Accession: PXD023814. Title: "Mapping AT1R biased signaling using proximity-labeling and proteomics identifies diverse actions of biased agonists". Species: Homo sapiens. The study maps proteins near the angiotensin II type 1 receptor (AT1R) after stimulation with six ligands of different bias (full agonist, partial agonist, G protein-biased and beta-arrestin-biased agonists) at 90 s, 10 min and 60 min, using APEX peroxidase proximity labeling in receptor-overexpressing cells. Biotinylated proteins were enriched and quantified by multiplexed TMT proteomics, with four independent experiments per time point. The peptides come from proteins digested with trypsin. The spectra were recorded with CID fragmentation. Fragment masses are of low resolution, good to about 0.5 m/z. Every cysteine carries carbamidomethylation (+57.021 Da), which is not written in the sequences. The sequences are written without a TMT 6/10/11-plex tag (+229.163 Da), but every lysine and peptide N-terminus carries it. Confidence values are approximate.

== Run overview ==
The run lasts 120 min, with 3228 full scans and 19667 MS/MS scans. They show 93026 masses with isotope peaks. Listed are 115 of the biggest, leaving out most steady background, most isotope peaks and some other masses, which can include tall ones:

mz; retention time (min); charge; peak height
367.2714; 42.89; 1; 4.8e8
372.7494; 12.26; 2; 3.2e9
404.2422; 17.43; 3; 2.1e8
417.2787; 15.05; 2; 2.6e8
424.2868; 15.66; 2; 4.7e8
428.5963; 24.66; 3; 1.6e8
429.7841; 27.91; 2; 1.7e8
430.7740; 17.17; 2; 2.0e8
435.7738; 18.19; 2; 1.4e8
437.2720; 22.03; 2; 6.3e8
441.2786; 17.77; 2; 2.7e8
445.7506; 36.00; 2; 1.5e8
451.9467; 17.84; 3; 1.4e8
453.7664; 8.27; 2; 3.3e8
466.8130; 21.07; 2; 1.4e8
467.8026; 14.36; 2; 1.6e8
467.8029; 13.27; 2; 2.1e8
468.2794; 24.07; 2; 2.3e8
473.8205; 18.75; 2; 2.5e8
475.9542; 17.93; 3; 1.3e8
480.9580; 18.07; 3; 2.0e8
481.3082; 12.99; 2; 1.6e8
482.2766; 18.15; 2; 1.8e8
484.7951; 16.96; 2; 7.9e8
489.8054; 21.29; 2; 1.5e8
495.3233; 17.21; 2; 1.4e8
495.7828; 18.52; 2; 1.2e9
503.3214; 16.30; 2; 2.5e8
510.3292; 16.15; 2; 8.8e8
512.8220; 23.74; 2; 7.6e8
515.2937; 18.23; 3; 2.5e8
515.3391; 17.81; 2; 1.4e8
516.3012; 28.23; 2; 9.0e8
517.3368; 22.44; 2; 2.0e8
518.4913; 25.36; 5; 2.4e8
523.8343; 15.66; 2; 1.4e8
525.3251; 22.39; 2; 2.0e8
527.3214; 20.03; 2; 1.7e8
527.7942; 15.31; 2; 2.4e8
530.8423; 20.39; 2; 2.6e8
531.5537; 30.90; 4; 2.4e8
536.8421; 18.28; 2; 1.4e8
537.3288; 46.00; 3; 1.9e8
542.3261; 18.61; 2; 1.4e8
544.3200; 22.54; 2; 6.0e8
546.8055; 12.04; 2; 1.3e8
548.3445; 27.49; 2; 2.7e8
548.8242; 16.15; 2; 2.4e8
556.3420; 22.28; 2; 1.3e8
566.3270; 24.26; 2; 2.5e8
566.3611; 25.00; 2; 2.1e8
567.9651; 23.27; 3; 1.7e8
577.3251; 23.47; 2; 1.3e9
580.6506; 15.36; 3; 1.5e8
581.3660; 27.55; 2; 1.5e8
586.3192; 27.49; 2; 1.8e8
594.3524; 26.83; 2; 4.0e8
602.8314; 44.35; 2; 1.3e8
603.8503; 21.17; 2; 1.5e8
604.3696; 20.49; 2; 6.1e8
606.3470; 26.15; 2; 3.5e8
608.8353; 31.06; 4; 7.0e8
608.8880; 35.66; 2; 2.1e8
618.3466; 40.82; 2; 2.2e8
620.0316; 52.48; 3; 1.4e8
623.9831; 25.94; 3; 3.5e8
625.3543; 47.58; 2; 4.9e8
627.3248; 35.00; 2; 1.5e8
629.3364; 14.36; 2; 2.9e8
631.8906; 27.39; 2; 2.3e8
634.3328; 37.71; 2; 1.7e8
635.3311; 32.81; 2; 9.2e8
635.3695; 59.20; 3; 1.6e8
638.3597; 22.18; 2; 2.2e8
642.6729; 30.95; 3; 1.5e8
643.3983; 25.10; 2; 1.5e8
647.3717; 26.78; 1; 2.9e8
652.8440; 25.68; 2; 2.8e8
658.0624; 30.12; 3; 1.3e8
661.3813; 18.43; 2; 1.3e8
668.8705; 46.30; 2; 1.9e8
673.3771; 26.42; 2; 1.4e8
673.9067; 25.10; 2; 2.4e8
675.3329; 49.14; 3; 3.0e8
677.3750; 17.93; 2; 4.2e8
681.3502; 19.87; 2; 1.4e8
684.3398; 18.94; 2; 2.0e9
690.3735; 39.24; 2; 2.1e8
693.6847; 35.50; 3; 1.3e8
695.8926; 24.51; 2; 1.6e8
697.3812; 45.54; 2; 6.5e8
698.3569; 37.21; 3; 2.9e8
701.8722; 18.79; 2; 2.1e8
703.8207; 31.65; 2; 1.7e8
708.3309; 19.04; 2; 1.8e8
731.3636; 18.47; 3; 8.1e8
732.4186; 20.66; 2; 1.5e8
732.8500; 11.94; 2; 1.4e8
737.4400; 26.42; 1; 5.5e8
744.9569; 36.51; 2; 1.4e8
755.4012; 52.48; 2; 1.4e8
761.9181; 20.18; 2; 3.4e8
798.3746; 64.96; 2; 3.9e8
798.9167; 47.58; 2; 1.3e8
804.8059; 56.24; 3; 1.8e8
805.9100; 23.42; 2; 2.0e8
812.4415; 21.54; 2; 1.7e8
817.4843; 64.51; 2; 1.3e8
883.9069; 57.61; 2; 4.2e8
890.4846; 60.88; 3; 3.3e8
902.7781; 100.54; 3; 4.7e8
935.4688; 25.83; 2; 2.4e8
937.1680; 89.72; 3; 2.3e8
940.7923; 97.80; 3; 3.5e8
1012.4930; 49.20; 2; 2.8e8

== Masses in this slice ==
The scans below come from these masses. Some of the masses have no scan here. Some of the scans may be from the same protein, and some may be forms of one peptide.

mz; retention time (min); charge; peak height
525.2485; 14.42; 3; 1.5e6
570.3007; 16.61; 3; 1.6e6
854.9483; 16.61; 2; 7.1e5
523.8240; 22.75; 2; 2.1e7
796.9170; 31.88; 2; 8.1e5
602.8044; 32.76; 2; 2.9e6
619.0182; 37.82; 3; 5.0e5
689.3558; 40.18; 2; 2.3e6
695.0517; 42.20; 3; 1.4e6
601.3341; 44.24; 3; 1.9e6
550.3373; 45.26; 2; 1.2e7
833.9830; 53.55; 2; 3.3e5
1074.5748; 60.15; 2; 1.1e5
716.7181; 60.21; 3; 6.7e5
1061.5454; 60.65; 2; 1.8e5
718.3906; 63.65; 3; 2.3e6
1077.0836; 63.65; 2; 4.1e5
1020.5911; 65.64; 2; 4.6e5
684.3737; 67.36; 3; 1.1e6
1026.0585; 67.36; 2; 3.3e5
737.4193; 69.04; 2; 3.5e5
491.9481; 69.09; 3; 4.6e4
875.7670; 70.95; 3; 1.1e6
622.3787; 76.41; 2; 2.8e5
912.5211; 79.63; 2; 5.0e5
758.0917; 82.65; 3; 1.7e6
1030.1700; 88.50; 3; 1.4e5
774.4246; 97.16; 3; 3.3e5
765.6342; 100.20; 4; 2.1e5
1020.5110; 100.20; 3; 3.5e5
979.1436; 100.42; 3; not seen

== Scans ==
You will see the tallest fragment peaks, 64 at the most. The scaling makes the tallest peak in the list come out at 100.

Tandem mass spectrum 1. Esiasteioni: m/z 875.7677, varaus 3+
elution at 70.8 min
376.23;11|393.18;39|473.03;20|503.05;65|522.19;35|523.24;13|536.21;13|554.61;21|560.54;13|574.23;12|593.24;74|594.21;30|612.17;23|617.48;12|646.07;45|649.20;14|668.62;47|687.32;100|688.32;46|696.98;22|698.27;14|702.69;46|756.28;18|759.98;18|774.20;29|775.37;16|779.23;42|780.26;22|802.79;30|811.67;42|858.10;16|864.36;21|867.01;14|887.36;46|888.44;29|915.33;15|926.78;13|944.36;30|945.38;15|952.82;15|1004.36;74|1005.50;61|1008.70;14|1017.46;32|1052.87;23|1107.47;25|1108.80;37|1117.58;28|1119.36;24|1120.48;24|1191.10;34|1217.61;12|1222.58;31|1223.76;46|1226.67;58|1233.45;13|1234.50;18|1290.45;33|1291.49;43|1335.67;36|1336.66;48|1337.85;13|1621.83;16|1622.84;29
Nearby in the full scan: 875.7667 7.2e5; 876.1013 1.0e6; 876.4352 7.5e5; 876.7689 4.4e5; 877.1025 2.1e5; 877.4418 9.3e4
Proposed peptide: ACLISLGYDIGNDPQGEAEFAR [0.99]
Assignments: y3 at 393.18; y4 at 522.19; y5 at 593.24; y7 at 779.23; y9 at 1004.36; y10 at 1119.36; y11 at 1233.45; y11^2 at 617.48; y12 at 1290.45; y12^2 at 646.07; y13^2 at 702.69; y14^2 at 759.98; y17^2 at 926.78; b3 at 574.23; b4 at 687.32; b6 at 887.36; b7 at 944.36; b8 at 1107.47; b9 at 1222.58; b10 at 1335.67; b11^2 at 696.98; b13 at 1621.83; b13^2 at 811.67; b16^2 at 952.82; b17^2 at 1017.46; b18^2 at 1052.87; b5-H2O at 756.28; y4 M+1 at 523.24; y5 M+1 at 594.21; b4 M+1 at 688.32; y7 M+1 at 780.26; b6 M+1 at 888.44; b7 M+1 at 945.38; y9 M+1 at 1005.50

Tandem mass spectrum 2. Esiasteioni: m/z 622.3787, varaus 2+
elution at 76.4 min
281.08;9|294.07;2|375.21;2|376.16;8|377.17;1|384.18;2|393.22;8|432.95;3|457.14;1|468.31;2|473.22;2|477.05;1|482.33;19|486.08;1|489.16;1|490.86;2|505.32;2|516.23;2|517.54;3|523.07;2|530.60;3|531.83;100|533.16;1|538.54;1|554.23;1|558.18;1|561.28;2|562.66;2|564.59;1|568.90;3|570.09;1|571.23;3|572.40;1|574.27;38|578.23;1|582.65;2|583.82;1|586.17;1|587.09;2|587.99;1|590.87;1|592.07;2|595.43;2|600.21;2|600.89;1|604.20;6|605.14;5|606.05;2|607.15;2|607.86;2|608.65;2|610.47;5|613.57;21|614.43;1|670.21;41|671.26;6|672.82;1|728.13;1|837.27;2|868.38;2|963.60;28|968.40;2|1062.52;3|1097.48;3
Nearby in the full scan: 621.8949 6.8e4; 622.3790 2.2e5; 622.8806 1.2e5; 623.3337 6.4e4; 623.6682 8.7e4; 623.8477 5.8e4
Proposed peptide: VLEVPPVVY [0.98]
Assignments: y2 at 281.08; y5 at 574.27; b3 at 571.23; b4 at 670.21; b7 at 963.60; b8 at 1062.52; precursor-H2O^2 at 613.57; b3 M+1 at 572.40; b4 M+1 at 671.26

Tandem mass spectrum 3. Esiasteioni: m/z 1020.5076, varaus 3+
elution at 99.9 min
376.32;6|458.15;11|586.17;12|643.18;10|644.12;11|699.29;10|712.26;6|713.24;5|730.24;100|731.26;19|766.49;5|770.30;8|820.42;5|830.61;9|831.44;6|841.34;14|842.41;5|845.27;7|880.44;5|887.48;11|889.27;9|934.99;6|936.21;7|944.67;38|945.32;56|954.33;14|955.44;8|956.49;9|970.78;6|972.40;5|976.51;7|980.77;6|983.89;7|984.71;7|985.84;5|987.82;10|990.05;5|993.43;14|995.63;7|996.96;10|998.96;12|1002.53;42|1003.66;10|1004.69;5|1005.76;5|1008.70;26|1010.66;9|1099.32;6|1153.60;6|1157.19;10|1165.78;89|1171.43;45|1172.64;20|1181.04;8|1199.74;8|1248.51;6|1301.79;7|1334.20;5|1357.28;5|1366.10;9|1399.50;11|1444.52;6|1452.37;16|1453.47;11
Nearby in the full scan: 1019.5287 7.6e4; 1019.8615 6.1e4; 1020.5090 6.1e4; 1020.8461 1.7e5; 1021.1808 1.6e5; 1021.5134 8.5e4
Proposed peptide: VEQIAAIAQELNELDYYDSPSVNAR with a sodium ion in place of a proton (+21.982 Da) (unlocalised) [0.90]
Assignments: y6 at 643.18; y7 at 730.24; y8 at 845.27; y10 at 1171.43; y12 at 1399.50; y21^2 at 1181.04; y23^2 at 1301.79; y24^2 at 1366.10; b2 at 458.15; b3 at 586.17; b4 at 699.29; b5 at 770.30; b6 at 841.34; b9 at 1153.60; b12^2 at 766.49; b14^2 at 887.48; b15^2 at 945.32; b18^2 at 1165.78; y7-H2O at 712.26; b20-H2O^2 at 1248.51; y16^2 or b7 at 954.33; y7 M+1 at 731.26; b6 M+1 at 842.41

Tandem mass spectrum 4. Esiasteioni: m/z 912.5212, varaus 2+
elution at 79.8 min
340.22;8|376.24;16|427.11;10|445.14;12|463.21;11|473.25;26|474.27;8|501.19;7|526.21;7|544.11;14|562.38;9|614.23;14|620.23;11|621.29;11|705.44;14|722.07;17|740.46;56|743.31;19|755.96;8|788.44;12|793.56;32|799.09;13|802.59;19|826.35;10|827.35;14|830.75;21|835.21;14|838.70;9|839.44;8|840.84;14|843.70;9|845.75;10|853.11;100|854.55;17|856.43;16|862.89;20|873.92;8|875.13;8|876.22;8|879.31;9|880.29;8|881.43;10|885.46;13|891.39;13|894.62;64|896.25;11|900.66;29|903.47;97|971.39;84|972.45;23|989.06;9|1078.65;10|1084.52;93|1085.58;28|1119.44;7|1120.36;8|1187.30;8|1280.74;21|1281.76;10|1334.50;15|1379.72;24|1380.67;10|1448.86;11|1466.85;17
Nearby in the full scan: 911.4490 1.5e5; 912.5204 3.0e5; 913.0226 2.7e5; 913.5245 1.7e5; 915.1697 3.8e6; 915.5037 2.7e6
Proposed peptide: LSAIEIDIPVVSHTT [0.99]
Assignments: y4 at 445.14; y5 at 544.11; y7 at 740.46; b3 at 501.19; b4 at 614.23; b5 at 743.31; b6 at 856.43; b7 at 971.39; b8 at 1084.52; b10 at 1280.74; b11 at 1379.72; b12 at 1466.85; b13^2 at 802.59; y5-H2O at 526.21; b12-H2O at 1448.86; b13-H2O^2 at 793.56; a3 at 473.25; y4-H2O or y8^2 at 427.11; y8 or b14^2 at 853.11; precursor-H2O^2 at 903.47; b7 M+1 at 972.45; b8 M+1 at 1085.58; b10 M+1 at 1281.76; b11 M+1 at 1380.67

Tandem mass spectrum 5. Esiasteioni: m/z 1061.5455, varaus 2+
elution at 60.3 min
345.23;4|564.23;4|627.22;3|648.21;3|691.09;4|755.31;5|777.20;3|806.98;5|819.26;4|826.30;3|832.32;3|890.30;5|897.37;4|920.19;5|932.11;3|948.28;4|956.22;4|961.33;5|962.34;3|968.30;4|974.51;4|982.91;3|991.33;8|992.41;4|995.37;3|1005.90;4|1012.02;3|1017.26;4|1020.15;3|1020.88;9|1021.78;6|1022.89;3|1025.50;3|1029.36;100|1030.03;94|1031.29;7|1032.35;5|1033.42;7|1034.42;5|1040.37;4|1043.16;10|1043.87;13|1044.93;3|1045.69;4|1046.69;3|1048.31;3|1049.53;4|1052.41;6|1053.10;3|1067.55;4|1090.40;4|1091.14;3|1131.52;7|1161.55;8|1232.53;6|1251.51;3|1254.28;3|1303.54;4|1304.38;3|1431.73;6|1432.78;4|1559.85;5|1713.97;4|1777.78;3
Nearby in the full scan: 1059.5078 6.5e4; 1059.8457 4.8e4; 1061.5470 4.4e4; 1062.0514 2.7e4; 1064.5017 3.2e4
Proposed peptide: DM(+15.99)AGAQAAAVALNEEFLR [0.99]
Assignments: y4 at 564.23; y7 at 920.19; y8 at 991.33; y9 at 1090.40; y10 at 1161.55; y11 at 1232.53; y12 at 1303.54; y13 at 1431.73; y15 at 1559.85; y17 at 1777.78; b1 at 345.23; b5 at 691.09; b6 at 819.26; b7 at 890.30; b8 at 961.33; b10 at 1131.52; precursor-H2O^2 at 1052.41; b8 M+1 at 962.34; y8 M+1 at 992.41; y12 M+1 at 1304.38; y13 M+1 at 1432.78

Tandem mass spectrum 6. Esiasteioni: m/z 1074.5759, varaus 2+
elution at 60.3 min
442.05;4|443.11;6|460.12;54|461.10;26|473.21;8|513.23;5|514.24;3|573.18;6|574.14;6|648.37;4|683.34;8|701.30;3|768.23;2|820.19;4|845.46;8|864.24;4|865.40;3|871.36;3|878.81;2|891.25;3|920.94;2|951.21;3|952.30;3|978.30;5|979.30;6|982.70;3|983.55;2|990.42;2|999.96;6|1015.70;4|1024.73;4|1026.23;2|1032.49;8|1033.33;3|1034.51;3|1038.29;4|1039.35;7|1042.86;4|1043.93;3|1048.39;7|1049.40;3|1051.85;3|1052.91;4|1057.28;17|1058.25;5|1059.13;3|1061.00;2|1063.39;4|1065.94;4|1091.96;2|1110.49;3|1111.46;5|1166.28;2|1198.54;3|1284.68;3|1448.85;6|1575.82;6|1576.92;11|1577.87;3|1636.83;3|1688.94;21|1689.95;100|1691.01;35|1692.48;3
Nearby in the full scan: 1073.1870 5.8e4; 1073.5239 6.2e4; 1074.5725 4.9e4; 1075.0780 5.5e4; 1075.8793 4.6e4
Proposed peptide: VLAPASTLQSSYQIPTEN [0.99]
Assignments: y4 at 460.12; y5 at 573.18; y6 at 701.30; y7 at 864.24; y8 at 951.21; b3 at 513.23; b9 at 1110.49; b11 at 1284.68; b13 at 1575.82; b14 at 1688.94; y4-NH3 at 443.11; y6-H2O at 683.34

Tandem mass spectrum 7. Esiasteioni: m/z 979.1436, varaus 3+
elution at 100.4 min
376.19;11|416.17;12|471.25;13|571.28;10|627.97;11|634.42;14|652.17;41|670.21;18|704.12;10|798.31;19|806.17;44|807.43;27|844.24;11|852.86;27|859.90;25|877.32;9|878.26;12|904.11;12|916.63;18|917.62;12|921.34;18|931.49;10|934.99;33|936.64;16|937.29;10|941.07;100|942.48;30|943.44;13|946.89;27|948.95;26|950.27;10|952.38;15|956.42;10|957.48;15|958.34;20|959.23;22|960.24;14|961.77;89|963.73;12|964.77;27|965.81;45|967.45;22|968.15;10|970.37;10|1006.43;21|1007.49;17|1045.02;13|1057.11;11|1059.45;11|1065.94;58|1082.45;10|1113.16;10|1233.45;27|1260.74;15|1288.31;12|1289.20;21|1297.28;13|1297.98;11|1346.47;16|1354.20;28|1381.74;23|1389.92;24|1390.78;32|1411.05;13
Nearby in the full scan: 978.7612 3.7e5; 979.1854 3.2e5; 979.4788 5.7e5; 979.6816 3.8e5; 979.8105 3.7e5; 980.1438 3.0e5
Proposed peptide: LQTGFTEPEVLQIFCDTCEAVAR and a sodium ion in place of a proton (+21.982 Da), position not fixed by the fragments [0.40]
Assignments: y4 at 416.17; y7 at 806.17; y8 at 921.34; y16^2 at 965.81; y21^2 at 1233.45; y22^2 at 1297.28; b2 at 471.25; b6 at 877.32; b7 at 1006.43; b12^2 at 798.31; b16^2 at 1065.94; b19^2 at 1260.74; b7 M+1 at 1007.49

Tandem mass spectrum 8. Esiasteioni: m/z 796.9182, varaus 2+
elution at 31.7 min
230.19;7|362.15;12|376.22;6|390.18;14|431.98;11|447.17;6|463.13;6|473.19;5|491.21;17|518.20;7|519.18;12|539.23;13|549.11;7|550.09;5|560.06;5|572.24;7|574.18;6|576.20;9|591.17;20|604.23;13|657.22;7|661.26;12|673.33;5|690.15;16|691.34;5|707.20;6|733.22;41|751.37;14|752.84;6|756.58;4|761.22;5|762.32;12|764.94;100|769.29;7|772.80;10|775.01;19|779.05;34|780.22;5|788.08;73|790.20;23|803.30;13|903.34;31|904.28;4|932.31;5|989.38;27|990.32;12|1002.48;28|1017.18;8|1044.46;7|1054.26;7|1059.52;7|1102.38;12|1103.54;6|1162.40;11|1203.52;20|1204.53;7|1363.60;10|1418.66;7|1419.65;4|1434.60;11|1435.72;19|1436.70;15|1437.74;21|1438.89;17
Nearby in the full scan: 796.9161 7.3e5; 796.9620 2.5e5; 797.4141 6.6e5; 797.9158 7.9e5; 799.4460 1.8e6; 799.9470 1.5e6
Proposed peptide: CTLGEIVGSQGSR [0.99]
Assignments: y4 at 447.17; y6 at 591.17; y7 at 690.15; y8 at 803.30; y9 at 932.31; y10 at 989.38; y11 at 1102.38; y12 at 1203.52; b1 at 390.18; b2 at 491.21; b3 at 604.23; b4 at 661.26; b5 at 790.20; b6 at 903.34; b7 at 1002.48; b8 at 1059.52; b12 at 1418.66; y6-NH3 at 574.18; y7-NH3 at 673.33; b2-H2O at 473.19; a1 at 362.15; a2 at 463.13; a3 at 576.20; a5 at 762.32; precursor-H2O^2 at 788.08; y7 M+1 at 691.34; b6 M+1 at 904.28; y10 M+1 at 990.32; y11 M+1 at 1103.54; y12 M+1 at 1204.53; b12 M+1 at 1419.65

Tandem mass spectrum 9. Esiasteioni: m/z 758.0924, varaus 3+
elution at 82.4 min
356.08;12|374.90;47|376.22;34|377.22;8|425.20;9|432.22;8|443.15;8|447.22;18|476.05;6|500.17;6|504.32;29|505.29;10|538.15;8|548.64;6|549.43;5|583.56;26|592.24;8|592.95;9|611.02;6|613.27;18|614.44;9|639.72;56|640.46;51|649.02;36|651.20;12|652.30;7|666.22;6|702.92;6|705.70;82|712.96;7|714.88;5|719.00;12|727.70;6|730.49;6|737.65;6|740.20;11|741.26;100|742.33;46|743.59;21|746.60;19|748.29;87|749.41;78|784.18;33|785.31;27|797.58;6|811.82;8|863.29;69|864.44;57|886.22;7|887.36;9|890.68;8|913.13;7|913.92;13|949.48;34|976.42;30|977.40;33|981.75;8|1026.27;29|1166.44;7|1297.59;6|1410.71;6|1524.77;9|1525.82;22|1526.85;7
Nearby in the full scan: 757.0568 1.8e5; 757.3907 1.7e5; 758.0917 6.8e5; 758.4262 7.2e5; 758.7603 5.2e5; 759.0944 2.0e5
Proposed peptide: GNVLQPEESLLDPFGAK [0.99]
Assignments: y1 at 376.22; y2 at 447.22; y3 at 504.32; y4 at 651.20; y5 at 748.29; y5^2 at 374.90; y6 at 863.29; y6^2 at 432.22; y7 at 976.42; y14^2 at 887.36; b3 at 500.17; b4 at 613.27; b5 at 741.26; b8^2 at 548.64; b9^2 at 592.24; b10^2 at 649.02; b11^2 at 705.70; b12 at 1524.77; b13^2 at 811.82; b15^2 at 913.92; b9-NH3 at 1166.44; b10-H2O^2 at 639.72; b16^2 or b7-H2O at 949.48; y1 M+1 at 377.22; y3 M+1 at 505.29; b4 M+1 at 614.44; y4 M+1 at 652.30; b5 M+1 at 742.33

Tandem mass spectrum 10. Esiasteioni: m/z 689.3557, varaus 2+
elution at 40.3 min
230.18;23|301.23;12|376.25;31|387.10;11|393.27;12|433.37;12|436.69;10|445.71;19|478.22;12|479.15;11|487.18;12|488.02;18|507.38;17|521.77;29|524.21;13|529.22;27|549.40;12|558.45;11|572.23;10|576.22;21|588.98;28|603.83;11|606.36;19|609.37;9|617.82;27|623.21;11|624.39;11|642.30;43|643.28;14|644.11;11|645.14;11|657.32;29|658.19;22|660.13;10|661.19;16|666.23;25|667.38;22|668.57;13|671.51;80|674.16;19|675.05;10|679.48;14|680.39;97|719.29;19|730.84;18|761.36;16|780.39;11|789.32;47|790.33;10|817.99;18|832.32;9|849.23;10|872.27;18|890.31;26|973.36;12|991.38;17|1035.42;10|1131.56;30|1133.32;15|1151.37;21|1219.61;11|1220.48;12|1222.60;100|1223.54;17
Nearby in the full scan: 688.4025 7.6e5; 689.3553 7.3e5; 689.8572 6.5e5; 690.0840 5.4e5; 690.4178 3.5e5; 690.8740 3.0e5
Proposed peptide: AVEIFTTCAH [0.99]
Assignments: y3 at 387.10; y4 at 488.02; y5 at 588.98; y7 at 849.23; b1 at 301.23; b3 at 529.22; b4 at 642.30; b5 at 789.32; b6 at 890.31; b7 at 991.38; b8 at 1151.37; b9 at 1222.60; b7-H2O at 973.36; precursor-H2O^2 at 680.39; b4 M+1 at 643.28; b5 M+1 at 790.33; b9 M+1 at 1223.54

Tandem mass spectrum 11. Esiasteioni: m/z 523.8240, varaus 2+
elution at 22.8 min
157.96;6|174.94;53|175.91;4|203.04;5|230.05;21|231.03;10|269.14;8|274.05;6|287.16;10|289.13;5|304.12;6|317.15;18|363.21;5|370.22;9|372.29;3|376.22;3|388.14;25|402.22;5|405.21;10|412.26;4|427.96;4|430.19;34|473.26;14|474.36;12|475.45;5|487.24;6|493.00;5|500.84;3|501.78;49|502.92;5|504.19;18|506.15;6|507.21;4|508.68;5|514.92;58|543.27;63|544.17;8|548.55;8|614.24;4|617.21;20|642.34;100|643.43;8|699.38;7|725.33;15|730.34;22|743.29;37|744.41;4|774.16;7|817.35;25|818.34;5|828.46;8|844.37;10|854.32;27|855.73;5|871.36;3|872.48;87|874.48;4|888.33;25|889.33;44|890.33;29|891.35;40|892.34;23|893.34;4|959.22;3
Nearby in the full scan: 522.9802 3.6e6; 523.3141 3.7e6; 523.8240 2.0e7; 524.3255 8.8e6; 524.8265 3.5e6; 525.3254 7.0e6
Proposed peptide: SLIVTER [0.99]
Assignments: y1 at 174.94; y2 at 304.12; y3 at 405.21; y4 at 504.19; y5 at 617.21; y6 at 730.34; b1 at 317.15; b2 at 430.19; b3 at 543.27; b4 at 642.34; b5 at 743.29; b6 at 872.48; y1-NH3 at 157.96; y3-NH3 at 388.14; y4-NH3 at 487.24; b2-H2O at 412.26; b5-H2O at 725.33; a1 at 289.13; a2 at 402.22; precursor-H2O^2 at 514.92; b3 M+1 at 544.17; b4 M+1 at 643.43; b5 M+1 at 744.41

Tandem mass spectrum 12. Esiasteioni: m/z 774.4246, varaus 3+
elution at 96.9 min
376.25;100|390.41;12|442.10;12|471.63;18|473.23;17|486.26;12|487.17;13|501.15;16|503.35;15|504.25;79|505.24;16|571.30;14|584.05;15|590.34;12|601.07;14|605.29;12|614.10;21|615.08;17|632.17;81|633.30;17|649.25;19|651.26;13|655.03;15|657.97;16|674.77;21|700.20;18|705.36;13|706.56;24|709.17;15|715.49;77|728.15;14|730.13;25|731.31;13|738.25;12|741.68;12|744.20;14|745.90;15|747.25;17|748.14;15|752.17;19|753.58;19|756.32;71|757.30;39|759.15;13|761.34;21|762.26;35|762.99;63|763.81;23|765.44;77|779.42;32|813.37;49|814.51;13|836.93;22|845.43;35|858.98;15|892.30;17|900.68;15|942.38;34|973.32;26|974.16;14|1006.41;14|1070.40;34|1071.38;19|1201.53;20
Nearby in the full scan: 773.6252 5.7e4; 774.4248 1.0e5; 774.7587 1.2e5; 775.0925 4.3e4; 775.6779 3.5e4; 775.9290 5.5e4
Proposed peptide: LVEEIEQMNNLFQQK [0.99]
Assignments: y1 at 376.25; y2 at 504.25; y3 at 632.17; y4 at 779.42; y5 at 892.30; y6 at 1006.41; b2 at 442.10; b3 at 571.30; b4 at 700.20; b5 at 813.37; b6 at 942.38; b7 at 1070.40; b8 at 1201.53; b10^2 at 715.49; b12^2 at 845.43; b14^2 at 973.32; y2-H2O at 486.26; y2-NH3 at 487.17; y4-H2O at 761.34; b11-H2O^2 at 762.99; y2 M+1 at 505.24; y3 M+1 at 633.30; b5 M+1 at 814.51; b7 M+1 at 1071.38

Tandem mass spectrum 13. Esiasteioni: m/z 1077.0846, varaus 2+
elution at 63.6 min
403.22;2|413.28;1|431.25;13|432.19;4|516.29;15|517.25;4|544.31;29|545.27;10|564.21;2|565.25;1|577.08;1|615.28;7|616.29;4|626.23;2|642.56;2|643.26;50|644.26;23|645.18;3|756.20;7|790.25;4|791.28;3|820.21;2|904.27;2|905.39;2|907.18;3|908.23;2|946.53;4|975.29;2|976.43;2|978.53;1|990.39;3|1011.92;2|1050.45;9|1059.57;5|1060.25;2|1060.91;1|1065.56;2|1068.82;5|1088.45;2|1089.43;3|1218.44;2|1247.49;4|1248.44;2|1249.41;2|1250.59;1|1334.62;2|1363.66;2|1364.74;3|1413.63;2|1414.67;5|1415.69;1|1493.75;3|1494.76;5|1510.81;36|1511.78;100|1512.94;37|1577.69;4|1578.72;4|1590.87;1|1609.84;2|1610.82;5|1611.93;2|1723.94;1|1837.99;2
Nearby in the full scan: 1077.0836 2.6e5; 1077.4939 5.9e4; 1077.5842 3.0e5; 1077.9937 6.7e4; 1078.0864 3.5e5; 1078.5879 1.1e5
Proposed peptide: SNLVPPVELANPENQFR [0.99]
Assignments: y4 at 564.21; y6 at 790.25; y7 at 904.27; y9 at 1088.45; y13 at 1510.81; y13^2 at 756.20; b2 at 431.25; b3 at 544.31; b4 at 643.26; b8 at 1065.56; y13-NH3 at 1493.75; a2 at 403.22; a3 at 516.29; a4 at 615.28; b3 M+1 at 545.27; b4 M+1 at 644.26

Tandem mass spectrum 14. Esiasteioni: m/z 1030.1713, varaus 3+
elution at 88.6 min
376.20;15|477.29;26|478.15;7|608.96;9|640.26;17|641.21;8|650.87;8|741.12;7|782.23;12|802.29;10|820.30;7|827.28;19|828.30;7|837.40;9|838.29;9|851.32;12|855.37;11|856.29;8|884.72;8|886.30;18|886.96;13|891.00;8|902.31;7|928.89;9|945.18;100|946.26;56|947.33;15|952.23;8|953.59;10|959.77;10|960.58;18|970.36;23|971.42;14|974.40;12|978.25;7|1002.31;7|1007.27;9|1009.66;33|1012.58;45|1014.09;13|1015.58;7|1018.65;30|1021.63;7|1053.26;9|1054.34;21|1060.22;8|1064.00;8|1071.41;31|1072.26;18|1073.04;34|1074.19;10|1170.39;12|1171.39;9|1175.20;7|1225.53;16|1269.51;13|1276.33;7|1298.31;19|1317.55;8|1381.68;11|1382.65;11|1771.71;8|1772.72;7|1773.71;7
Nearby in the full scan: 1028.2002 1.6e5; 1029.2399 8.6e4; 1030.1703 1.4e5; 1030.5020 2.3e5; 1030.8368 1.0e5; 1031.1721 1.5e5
Proposed peptide: YEEMYPPEIGDFAFVTDNTYTK [0.99]
Assignments: y1 at 376.20; y2 at 477.29; y3 at 640.26; y5 at 855.37; y6 at 970.36; y7 at 1071.41; y8 at 1170.39; y9 at 1317.55; y17^2 at 1073.04; b4 at 782.23; b5 at 945.18; b9 at 1381.68; b12^2 at 851.32; b13 at 1771.71; b13^2 at 886.30; b14^2 at 959.77; b15^2 at 1009.66; b16^2 at 1060.22; b19^2 at 1225.53; y5-H2O at 837.40; y7-NH3 at 1054.34; y2 M+1 at 478.15; y3 M+1 at 641.21; y5 M+1 at 856.29; b5 M+1 at 946.26; y6 M+1 at 971.42; y7 M+1 at 1072.26; y8 M+1 at 1171.39; b9 M+1 at 1382.65; b13 M+1 at 1772.72

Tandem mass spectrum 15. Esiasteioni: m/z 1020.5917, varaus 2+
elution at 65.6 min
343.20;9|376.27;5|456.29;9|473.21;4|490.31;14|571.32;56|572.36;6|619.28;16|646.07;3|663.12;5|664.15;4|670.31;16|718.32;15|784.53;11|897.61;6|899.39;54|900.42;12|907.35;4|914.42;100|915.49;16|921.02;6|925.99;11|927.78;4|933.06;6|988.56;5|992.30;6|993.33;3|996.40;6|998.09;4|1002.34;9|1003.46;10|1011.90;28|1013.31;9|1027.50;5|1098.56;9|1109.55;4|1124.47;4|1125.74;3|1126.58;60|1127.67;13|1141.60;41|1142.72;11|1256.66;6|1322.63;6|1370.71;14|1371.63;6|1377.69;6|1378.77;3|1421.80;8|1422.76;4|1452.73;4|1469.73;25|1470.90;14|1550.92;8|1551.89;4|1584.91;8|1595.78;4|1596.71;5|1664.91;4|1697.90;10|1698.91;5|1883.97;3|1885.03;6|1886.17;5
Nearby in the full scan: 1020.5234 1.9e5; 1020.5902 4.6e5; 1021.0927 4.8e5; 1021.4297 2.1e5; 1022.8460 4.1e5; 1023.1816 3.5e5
Proposed peptide: ILDVNDNIPVVENK [0.99]
Assignments: y1 at 376.27; y2 at 490.31; y3 at 619.28; y4 at 718.32; y6 at 914.42; y7 at 1027.50; y8 at 1141.60; y9 at 1256.66; y10 at 1370.71; y11 at 1469.73; y12 at 1584.91; y13 at 1697.90; b1 at 343.20; b2 at 456.29; b3 at 571.32; b4 at 670.31; b5 at 784.53; b6 at 899.39; b8 at 1126.58; b10 at 1322.63; b11 at 1421.80; b12 at 1550.92; b13 at 1664.91; y2-NH3 at 473.21; y11-NH3 at 1452.73; b7-NH3 at 996.40; b8-NH3 at 1109.55; a8 at 1098.56; b3 M+1 at 572.36; b6 M+1 at 900.42; y6 M+1 at 915.49; b8 M+1 at 1127.67; y8 M+1 at 1142.72; y10 M+1 at 1371.63; b11 M+1 at 1422.76; y11 M+1 at 1470.90; b12 M+1 at 1551.89; y13 M+1 at 1698.91

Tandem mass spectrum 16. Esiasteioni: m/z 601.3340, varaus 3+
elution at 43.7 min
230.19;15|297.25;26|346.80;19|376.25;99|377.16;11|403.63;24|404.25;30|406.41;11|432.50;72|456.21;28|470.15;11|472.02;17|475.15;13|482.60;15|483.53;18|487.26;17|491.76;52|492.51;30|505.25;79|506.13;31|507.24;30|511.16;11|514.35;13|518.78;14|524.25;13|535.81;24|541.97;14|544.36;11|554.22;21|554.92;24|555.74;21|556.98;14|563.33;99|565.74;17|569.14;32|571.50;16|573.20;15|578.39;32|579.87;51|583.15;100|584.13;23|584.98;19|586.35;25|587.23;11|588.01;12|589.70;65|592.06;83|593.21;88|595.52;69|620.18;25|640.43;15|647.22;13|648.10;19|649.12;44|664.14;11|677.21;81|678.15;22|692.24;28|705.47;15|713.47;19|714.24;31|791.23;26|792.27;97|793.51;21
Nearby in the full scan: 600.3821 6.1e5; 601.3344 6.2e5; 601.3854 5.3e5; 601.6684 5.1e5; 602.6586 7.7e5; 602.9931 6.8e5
Proposed peptide: ILHVNGFN(+0.98)GDEK [0.75]; or ILHVN(+0.98)GFNGDEK [0.20]
Assignments, assuming the first: y1 at 376.25; y2 at 505.25; y3 at 620.18; y4 at 677.21; y5 at 792.27; y6^2 at 470.15; b2 at 456.21; b3 at 593.21; b3^2 at 297.25; b4^2 at 346.80; b5^2 at 403.63; b6^2 at 432.50; b8^2 at 563.33; b9^2 at 592.06; b10^2 at 649.12; b11^2 at 714.24; precursor-H2O^3 at 595.52; y1 M+1 at 377.16; y2 M+1 at 506.13; y4 M+1 at 678.15

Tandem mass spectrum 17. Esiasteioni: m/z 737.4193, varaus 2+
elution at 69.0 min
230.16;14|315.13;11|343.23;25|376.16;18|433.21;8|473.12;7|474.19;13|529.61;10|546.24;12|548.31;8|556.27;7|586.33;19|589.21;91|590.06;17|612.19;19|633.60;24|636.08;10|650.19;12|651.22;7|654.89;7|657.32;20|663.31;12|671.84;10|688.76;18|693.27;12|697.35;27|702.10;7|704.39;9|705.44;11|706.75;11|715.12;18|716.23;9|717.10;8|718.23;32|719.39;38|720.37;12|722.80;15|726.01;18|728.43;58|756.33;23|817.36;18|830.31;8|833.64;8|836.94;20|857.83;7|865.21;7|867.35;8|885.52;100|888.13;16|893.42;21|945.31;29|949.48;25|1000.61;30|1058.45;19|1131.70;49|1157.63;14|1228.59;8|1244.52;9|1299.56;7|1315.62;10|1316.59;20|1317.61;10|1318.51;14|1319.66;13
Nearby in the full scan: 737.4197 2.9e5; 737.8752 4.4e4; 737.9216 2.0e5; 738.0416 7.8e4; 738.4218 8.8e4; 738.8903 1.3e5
Proposed peptide: LMDEVAGIVAAR [0.99]
Assignments: y6 at 586.33; y7 at 657.32; y8 at 756.33; y9 at 885.52; y10 at 1000.61; y11 at 1131.70; b1 at 343.23; b2 at 474.19; b3 at 589.21; b4 at 718.23; b5 at 817.36; b7 at 945.31; b8 at 1058.45; b9 at 1157.63; b10 at 1228.59; b11 at 1299.56; y9-H2O at 867.35; a1 at 315.13; precursor-H2O^2 at 728.43; b3 M+1 at 590.06

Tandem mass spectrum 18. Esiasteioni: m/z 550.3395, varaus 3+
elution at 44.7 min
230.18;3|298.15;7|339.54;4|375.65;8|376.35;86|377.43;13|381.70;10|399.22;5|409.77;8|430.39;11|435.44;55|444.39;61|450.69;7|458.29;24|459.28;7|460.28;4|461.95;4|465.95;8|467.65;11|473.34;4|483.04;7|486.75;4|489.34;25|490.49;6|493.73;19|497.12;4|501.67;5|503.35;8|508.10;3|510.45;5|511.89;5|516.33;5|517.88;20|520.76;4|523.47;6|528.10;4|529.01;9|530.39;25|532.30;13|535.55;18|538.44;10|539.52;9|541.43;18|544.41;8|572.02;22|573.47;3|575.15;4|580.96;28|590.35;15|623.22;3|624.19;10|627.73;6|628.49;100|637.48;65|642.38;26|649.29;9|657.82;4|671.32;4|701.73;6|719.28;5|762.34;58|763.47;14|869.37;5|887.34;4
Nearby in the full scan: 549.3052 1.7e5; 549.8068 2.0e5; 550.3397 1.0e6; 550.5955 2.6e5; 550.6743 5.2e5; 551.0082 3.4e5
Proposed peptide: APPPGLPAETIK [0.99]
Assignments: y1 at 376.35; y2 at 489.34; y3 at 590.35; y4 at 719.28; y6^2 at 444.39; b5 at 649.29; b6 at 762.34; b6^2 at 381.70; b7^2 at 430.39; b8^2 at 465.95; b9^2 at 530.39; b10^2 at 580.96; b11^2 at 637.48; y6-H2O^2 at 435.44; b10-H2O^2 at 572.02; b11-H2O^2 at 628.49; y1 M+1 at 377.43; y2 M+1 at 490.49; b6 M+1 at 763.47

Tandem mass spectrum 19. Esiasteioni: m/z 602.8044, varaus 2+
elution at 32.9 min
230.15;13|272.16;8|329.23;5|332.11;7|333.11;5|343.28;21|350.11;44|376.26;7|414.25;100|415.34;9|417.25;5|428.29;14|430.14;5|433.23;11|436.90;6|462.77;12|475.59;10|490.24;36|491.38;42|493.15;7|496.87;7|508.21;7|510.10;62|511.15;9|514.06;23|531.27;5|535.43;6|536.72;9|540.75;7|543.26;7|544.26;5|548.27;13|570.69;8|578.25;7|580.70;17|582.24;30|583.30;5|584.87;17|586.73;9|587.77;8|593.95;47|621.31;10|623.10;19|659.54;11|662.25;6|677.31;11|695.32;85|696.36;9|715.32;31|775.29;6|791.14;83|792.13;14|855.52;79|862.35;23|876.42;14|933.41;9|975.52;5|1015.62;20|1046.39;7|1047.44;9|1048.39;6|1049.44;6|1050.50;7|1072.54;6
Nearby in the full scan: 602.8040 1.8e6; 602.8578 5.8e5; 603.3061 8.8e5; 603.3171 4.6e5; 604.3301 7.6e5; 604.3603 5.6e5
Proposed peptide: IAPALCCGN [0.60]; or LAPALCCGN [0.35]
Assignments, assuming the first: y3 at 350.11; y4 at 510.10; y5 at 623.10; y7 at 791.14; y8 at 862.35; b1 at 343.28; b2 at 414.25; b4 at 582.24; b5 at 695.32; b6 at 855.52; b7 at 1015.62; b8 at 1072.54; y3-H2O at 332.11; b5-H2O or y6-NH3 at 677.31; precursor-H2O^2 at 593.95; b2 M+1 at 415.34; b4 M+1 at 583.30; b5 M+1 at 696.36; y7 M+1 at 792.13

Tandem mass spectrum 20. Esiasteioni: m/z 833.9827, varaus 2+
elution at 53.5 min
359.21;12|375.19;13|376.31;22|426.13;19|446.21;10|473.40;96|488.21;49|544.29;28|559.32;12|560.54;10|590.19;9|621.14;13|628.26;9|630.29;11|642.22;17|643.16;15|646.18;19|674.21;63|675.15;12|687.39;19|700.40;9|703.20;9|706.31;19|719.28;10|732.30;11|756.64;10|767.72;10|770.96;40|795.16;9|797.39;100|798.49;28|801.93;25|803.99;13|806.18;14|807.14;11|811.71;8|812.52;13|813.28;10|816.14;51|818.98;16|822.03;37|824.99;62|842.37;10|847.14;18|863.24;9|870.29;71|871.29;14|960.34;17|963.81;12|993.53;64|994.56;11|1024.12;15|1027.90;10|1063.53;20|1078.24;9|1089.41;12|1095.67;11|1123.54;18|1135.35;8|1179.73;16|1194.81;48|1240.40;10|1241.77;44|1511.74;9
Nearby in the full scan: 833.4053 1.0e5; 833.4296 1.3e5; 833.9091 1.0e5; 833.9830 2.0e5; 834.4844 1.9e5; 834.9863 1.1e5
Proposed peptide: EEWPVPGVAPK [0.99]
Assignments: y1 at 376.31; y2 at 473.40; y3 at 544.29; y5 at 700.40; y6 at 797.39; y8 at 993.53; y9 at 1179.73; b1 at 359.21; b2 at 488.21; b3 at 674.21; b5 at 870.29; b8 at 1123.54; b9 at 1194.81; a3 at 646.18; precursor-H2O^2 at 824.99; b3 M+1 at 675.15; y6 M+1 at 798.49; b5 M+1 at 871.29; y8 M+1 at 994.56

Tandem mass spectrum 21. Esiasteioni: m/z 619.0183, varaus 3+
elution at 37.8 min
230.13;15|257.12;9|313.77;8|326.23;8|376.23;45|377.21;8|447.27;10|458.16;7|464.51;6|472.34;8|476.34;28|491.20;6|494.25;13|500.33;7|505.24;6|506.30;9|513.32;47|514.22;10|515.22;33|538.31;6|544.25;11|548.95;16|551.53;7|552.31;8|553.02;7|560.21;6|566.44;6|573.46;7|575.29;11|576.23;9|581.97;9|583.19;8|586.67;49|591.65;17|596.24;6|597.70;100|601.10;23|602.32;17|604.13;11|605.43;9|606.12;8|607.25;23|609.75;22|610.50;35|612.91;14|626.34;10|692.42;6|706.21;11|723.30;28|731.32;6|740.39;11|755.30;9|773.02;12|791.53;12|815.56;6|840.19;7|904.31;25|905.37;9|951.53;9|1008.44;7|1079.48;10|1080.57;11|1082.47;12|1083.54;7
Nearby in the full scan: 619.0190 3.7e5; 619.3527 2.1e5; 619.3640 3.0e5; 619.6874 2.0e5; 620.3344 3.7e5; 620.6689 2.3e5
Proposed peptide: EIM(+15.99)SPTPVELHK [0.99]
Assignments: y1 at 376.23; y2 at 513.32; y2^2 at 257.12; y3 at 626.34; y3^2 at 313.77; y4 at 755.30; y6 at 951.53; y6^2 at 476.34; y8^2 at 575.29; y10^2 at 692.42; b2 at 472.34; b4 at 706.21; b6 at 904.31; y8-H2O^2 at 566.44; b11-H2O^2 at 731.32; y1 M+1 at 377.21; y2 M+1 at 514.22; b6 M+1 at 905.37

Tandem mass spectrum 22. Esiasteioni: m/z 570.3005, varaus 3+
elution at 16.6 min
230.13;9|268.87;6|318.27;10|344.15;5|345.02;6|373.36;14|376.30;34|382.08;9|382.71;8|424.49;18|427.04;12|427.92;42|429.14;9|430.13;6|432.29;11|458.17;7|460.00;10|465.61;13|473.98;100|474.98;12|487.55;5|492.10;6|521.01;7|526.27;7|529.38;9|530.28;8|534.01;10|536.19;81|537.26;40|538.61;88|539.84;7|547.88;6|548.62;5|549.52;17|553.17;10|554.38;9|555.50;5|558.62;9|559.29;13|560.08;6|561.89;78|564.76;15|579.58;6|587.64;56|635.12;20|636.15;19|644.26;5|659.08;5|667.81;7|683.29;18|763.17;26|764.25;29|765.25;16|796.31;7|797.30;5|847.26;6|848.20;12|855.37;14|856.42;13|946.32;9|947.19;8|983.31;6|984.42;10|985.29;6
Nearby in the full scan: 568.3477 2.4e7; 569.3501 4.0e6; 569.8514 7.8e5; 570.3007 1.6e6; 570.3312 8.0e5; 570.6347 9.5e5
Proposed peptide: AASCNNVQVCK [0.98]
Assignments: y1 at 376.30; y2 at 536.19; y3 at 635.12; y3^2 at 318.27; y4 at 763.17; y4^2 at 382.08; b6 at 847.26; b6^2 at 424.49; b7 at 946.32; b7^2 at 473.98; b9^2 at 587.64; a2 at 344.15

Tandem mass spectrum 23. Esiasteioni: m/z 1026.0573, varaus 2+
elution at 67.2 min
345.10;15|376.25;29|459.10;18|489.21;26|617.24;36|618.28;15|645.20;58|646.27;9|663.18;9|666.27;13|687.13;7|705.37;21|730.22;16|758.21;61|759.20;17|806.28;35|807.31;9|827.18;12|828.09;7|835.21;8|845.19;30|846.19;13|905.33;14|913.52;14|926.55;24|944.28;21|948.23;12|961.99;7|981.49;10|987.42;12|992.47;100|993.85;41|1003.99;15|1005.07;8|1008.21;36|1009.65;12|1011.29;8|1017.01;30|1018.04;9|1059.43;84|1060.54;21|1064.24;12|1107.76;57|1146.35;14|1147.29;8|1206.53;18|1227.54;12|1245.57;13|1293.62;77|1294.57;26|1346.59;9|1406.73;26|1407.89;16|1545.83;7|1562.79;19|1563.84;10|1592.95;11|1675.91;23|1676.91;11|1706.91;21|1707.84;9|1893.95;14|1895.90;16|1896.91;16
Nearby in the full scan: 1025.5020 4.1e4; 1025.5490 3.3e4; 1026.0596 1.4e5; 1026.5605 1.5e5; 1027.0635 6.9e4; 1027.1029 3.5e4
Proposed peptide: DNWISVDSVTSEIK [0.99]
Assignments: y1 at 376.25; y2 at 489.21; y4 at 705.37; y5 at 806.28; y6 at 905.33; y7 at 992.47; y8 at 1107.76; y9 at 1206.53; y10 at 1293.62; y11 at 1406.73; y12 at 1592.95; y13 at 1706.91; b1 at 345.10; b2 at 459.10; b3 at 645.20; b4 at 758.21; b5 at 845.19; b6 at 944.28; b7 at 1059.43; b8 at 1146.35; b9 at 1245.57; b10 at 1346.59; b12 at 1562.79; b13 at 1675.91; y4-H2O at 687.13; b5-H2O at 827.18; b6-H2O at 926.55; b9-H2O at 1227.54; b12-NH3 at 1545.83; a3 at 617.24; a4 at 730.22; precursor-H2O^2 at 1017.01; b3 M+1 at 646.27; b4 M+1 at 759.20; y5 M+1 at 807.31; b5-H2O M+1 at 828.09; b5 M+1 at 846.19; b7 M+1 at 1060.54; b8 M+1 at 1147.29; y10 M+1 at 1294.57; y11 M+1 at 1407.89; b12 M+1 at 1563.84; b13 M+1 at 1676.91; y13 M+1 at 1707.84

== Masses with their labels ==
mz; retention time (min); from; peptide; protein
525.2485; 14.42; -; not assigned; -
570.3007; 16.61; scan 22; AASCNNVQVCK; TP53BP2
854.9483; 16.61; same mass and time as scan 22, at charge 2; AASCNNVQVCK; TP53BP2
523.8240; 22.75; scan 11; SLIVTER; DSG2
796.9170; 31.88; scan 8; CTLGEIVGSQGSR; CPNE8
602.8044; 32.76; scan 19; IAPALCCGN (I or L uncertain); ALDH1A2 (or a close relative)
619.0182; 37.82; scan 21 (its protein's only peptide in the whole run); EIM(+15.99)SPTPVELHK; GRIP1 (rests on one peptide)
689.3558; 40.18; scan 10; AVEIFTTCAH; IPO9
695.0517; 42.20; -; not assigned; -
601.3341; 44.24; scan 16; ILHVNGFN(+0.98)GDEK (site uncertain); a variant or close relative of GNAS
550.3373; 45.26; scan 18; APPPGLPAETIK; CDK4
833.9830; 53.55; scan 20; EEWPVPGVAPK; PPP1R18
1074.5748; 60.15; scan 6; VLAPASTLQSSYQIPTEN; DSG2
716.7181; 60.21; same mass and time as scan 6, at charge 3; VLAPASTLQSSYQIPTEN; DSG2
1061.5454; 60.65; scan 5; DM(+15.99)AGAQAAAVALNEEFLR; DSG2
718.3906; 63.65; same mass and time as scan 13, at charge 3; SNLVPPVELANPENQFR; GNAS
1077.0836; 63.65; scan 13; SNLVPPVELANPENQFR; GNAS
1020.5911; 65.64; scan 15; ILDVNDNIPVVENK; DSG2
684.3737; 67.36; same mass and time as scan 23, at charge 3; DNWISVDSVTSEIK; DSG2
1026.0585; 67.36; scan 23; DNWISVDSVTSEIK; DSG2
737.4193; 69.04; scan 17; LMDEVAGIVAAR; ACOT7
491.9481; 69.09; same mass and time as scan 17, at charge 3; LMDEVAGIVAAR; ACOT7
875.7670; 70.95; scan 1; ACLISLGYDIGNDPQGEAEFAR; ACTN1
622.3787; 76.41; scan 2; VLEVPPVVY; ACOT7
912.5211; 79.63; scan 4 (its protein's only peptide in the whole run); LSAIEIDIPVVSHTT; CLDN12 (rests on one peptide)
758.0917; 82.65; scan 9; GNVLQPEESLLDPFGAK; BMP2K
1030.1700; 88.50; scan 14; YEEMYPPEIGDFAFVTDNTYTK; CCNB1
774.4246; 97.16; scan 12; LVEEIEQMNNLFQQK; TP53BP2
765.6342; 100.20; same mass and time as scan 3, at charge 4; VEQIAAIAQELNELDYYDSPSVNAR with a sodium ion in place of a proton (+21.982 Da); the site is not settled; ACTN1
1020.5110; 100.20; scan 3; VEQIAAIAQELNELDYYDSPSVNAR and a sodium ion in place of a proton (+21.982 Da), position not fixed by the fragments; ACTN1
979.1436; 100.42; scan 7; LQTGFTEPEVLQIFCDTCEAVAR plus a sodium ion in place of a proton (+21.982 Da), site not determined (only a guess); BMP2K, if the peptide is right

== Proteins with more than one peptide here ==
- Scans 1 and 3: 2 peptides of Alpha-actinin-1 (ACTN1, P12814). These scans cover residues 451-475 and 773-794 of its 892 residues.
- Scans 2 and 17: 2 peptides of Cytosolic acyl coenzyme A thioester hydrolase (ACOT7, O00154). These scans cover residues 173-181 and 253-264 of its 380 residues.
- Scans 5, 6, 11, 15 and 23: 5 peptides of Desmoglein-2 (DSG2, Q14126). These scans cover residues 262-275, 435-448, 756-773, 960-966 and 1050-1067 of its 1118 residues.
- Scans 12 and 22: 2 peptides of Apoptosis-stimulating of p53 protein 2 (TP53BP2, Q13625). These scans cover residues 210-224 and 999-1009 of its 1128 residues.
- Scans 13 and 16: 2 peptides of Guanine nucleotide-binding protein G(s) subunit alpha isoforms short (GNAS, P63092) or of its close relatives.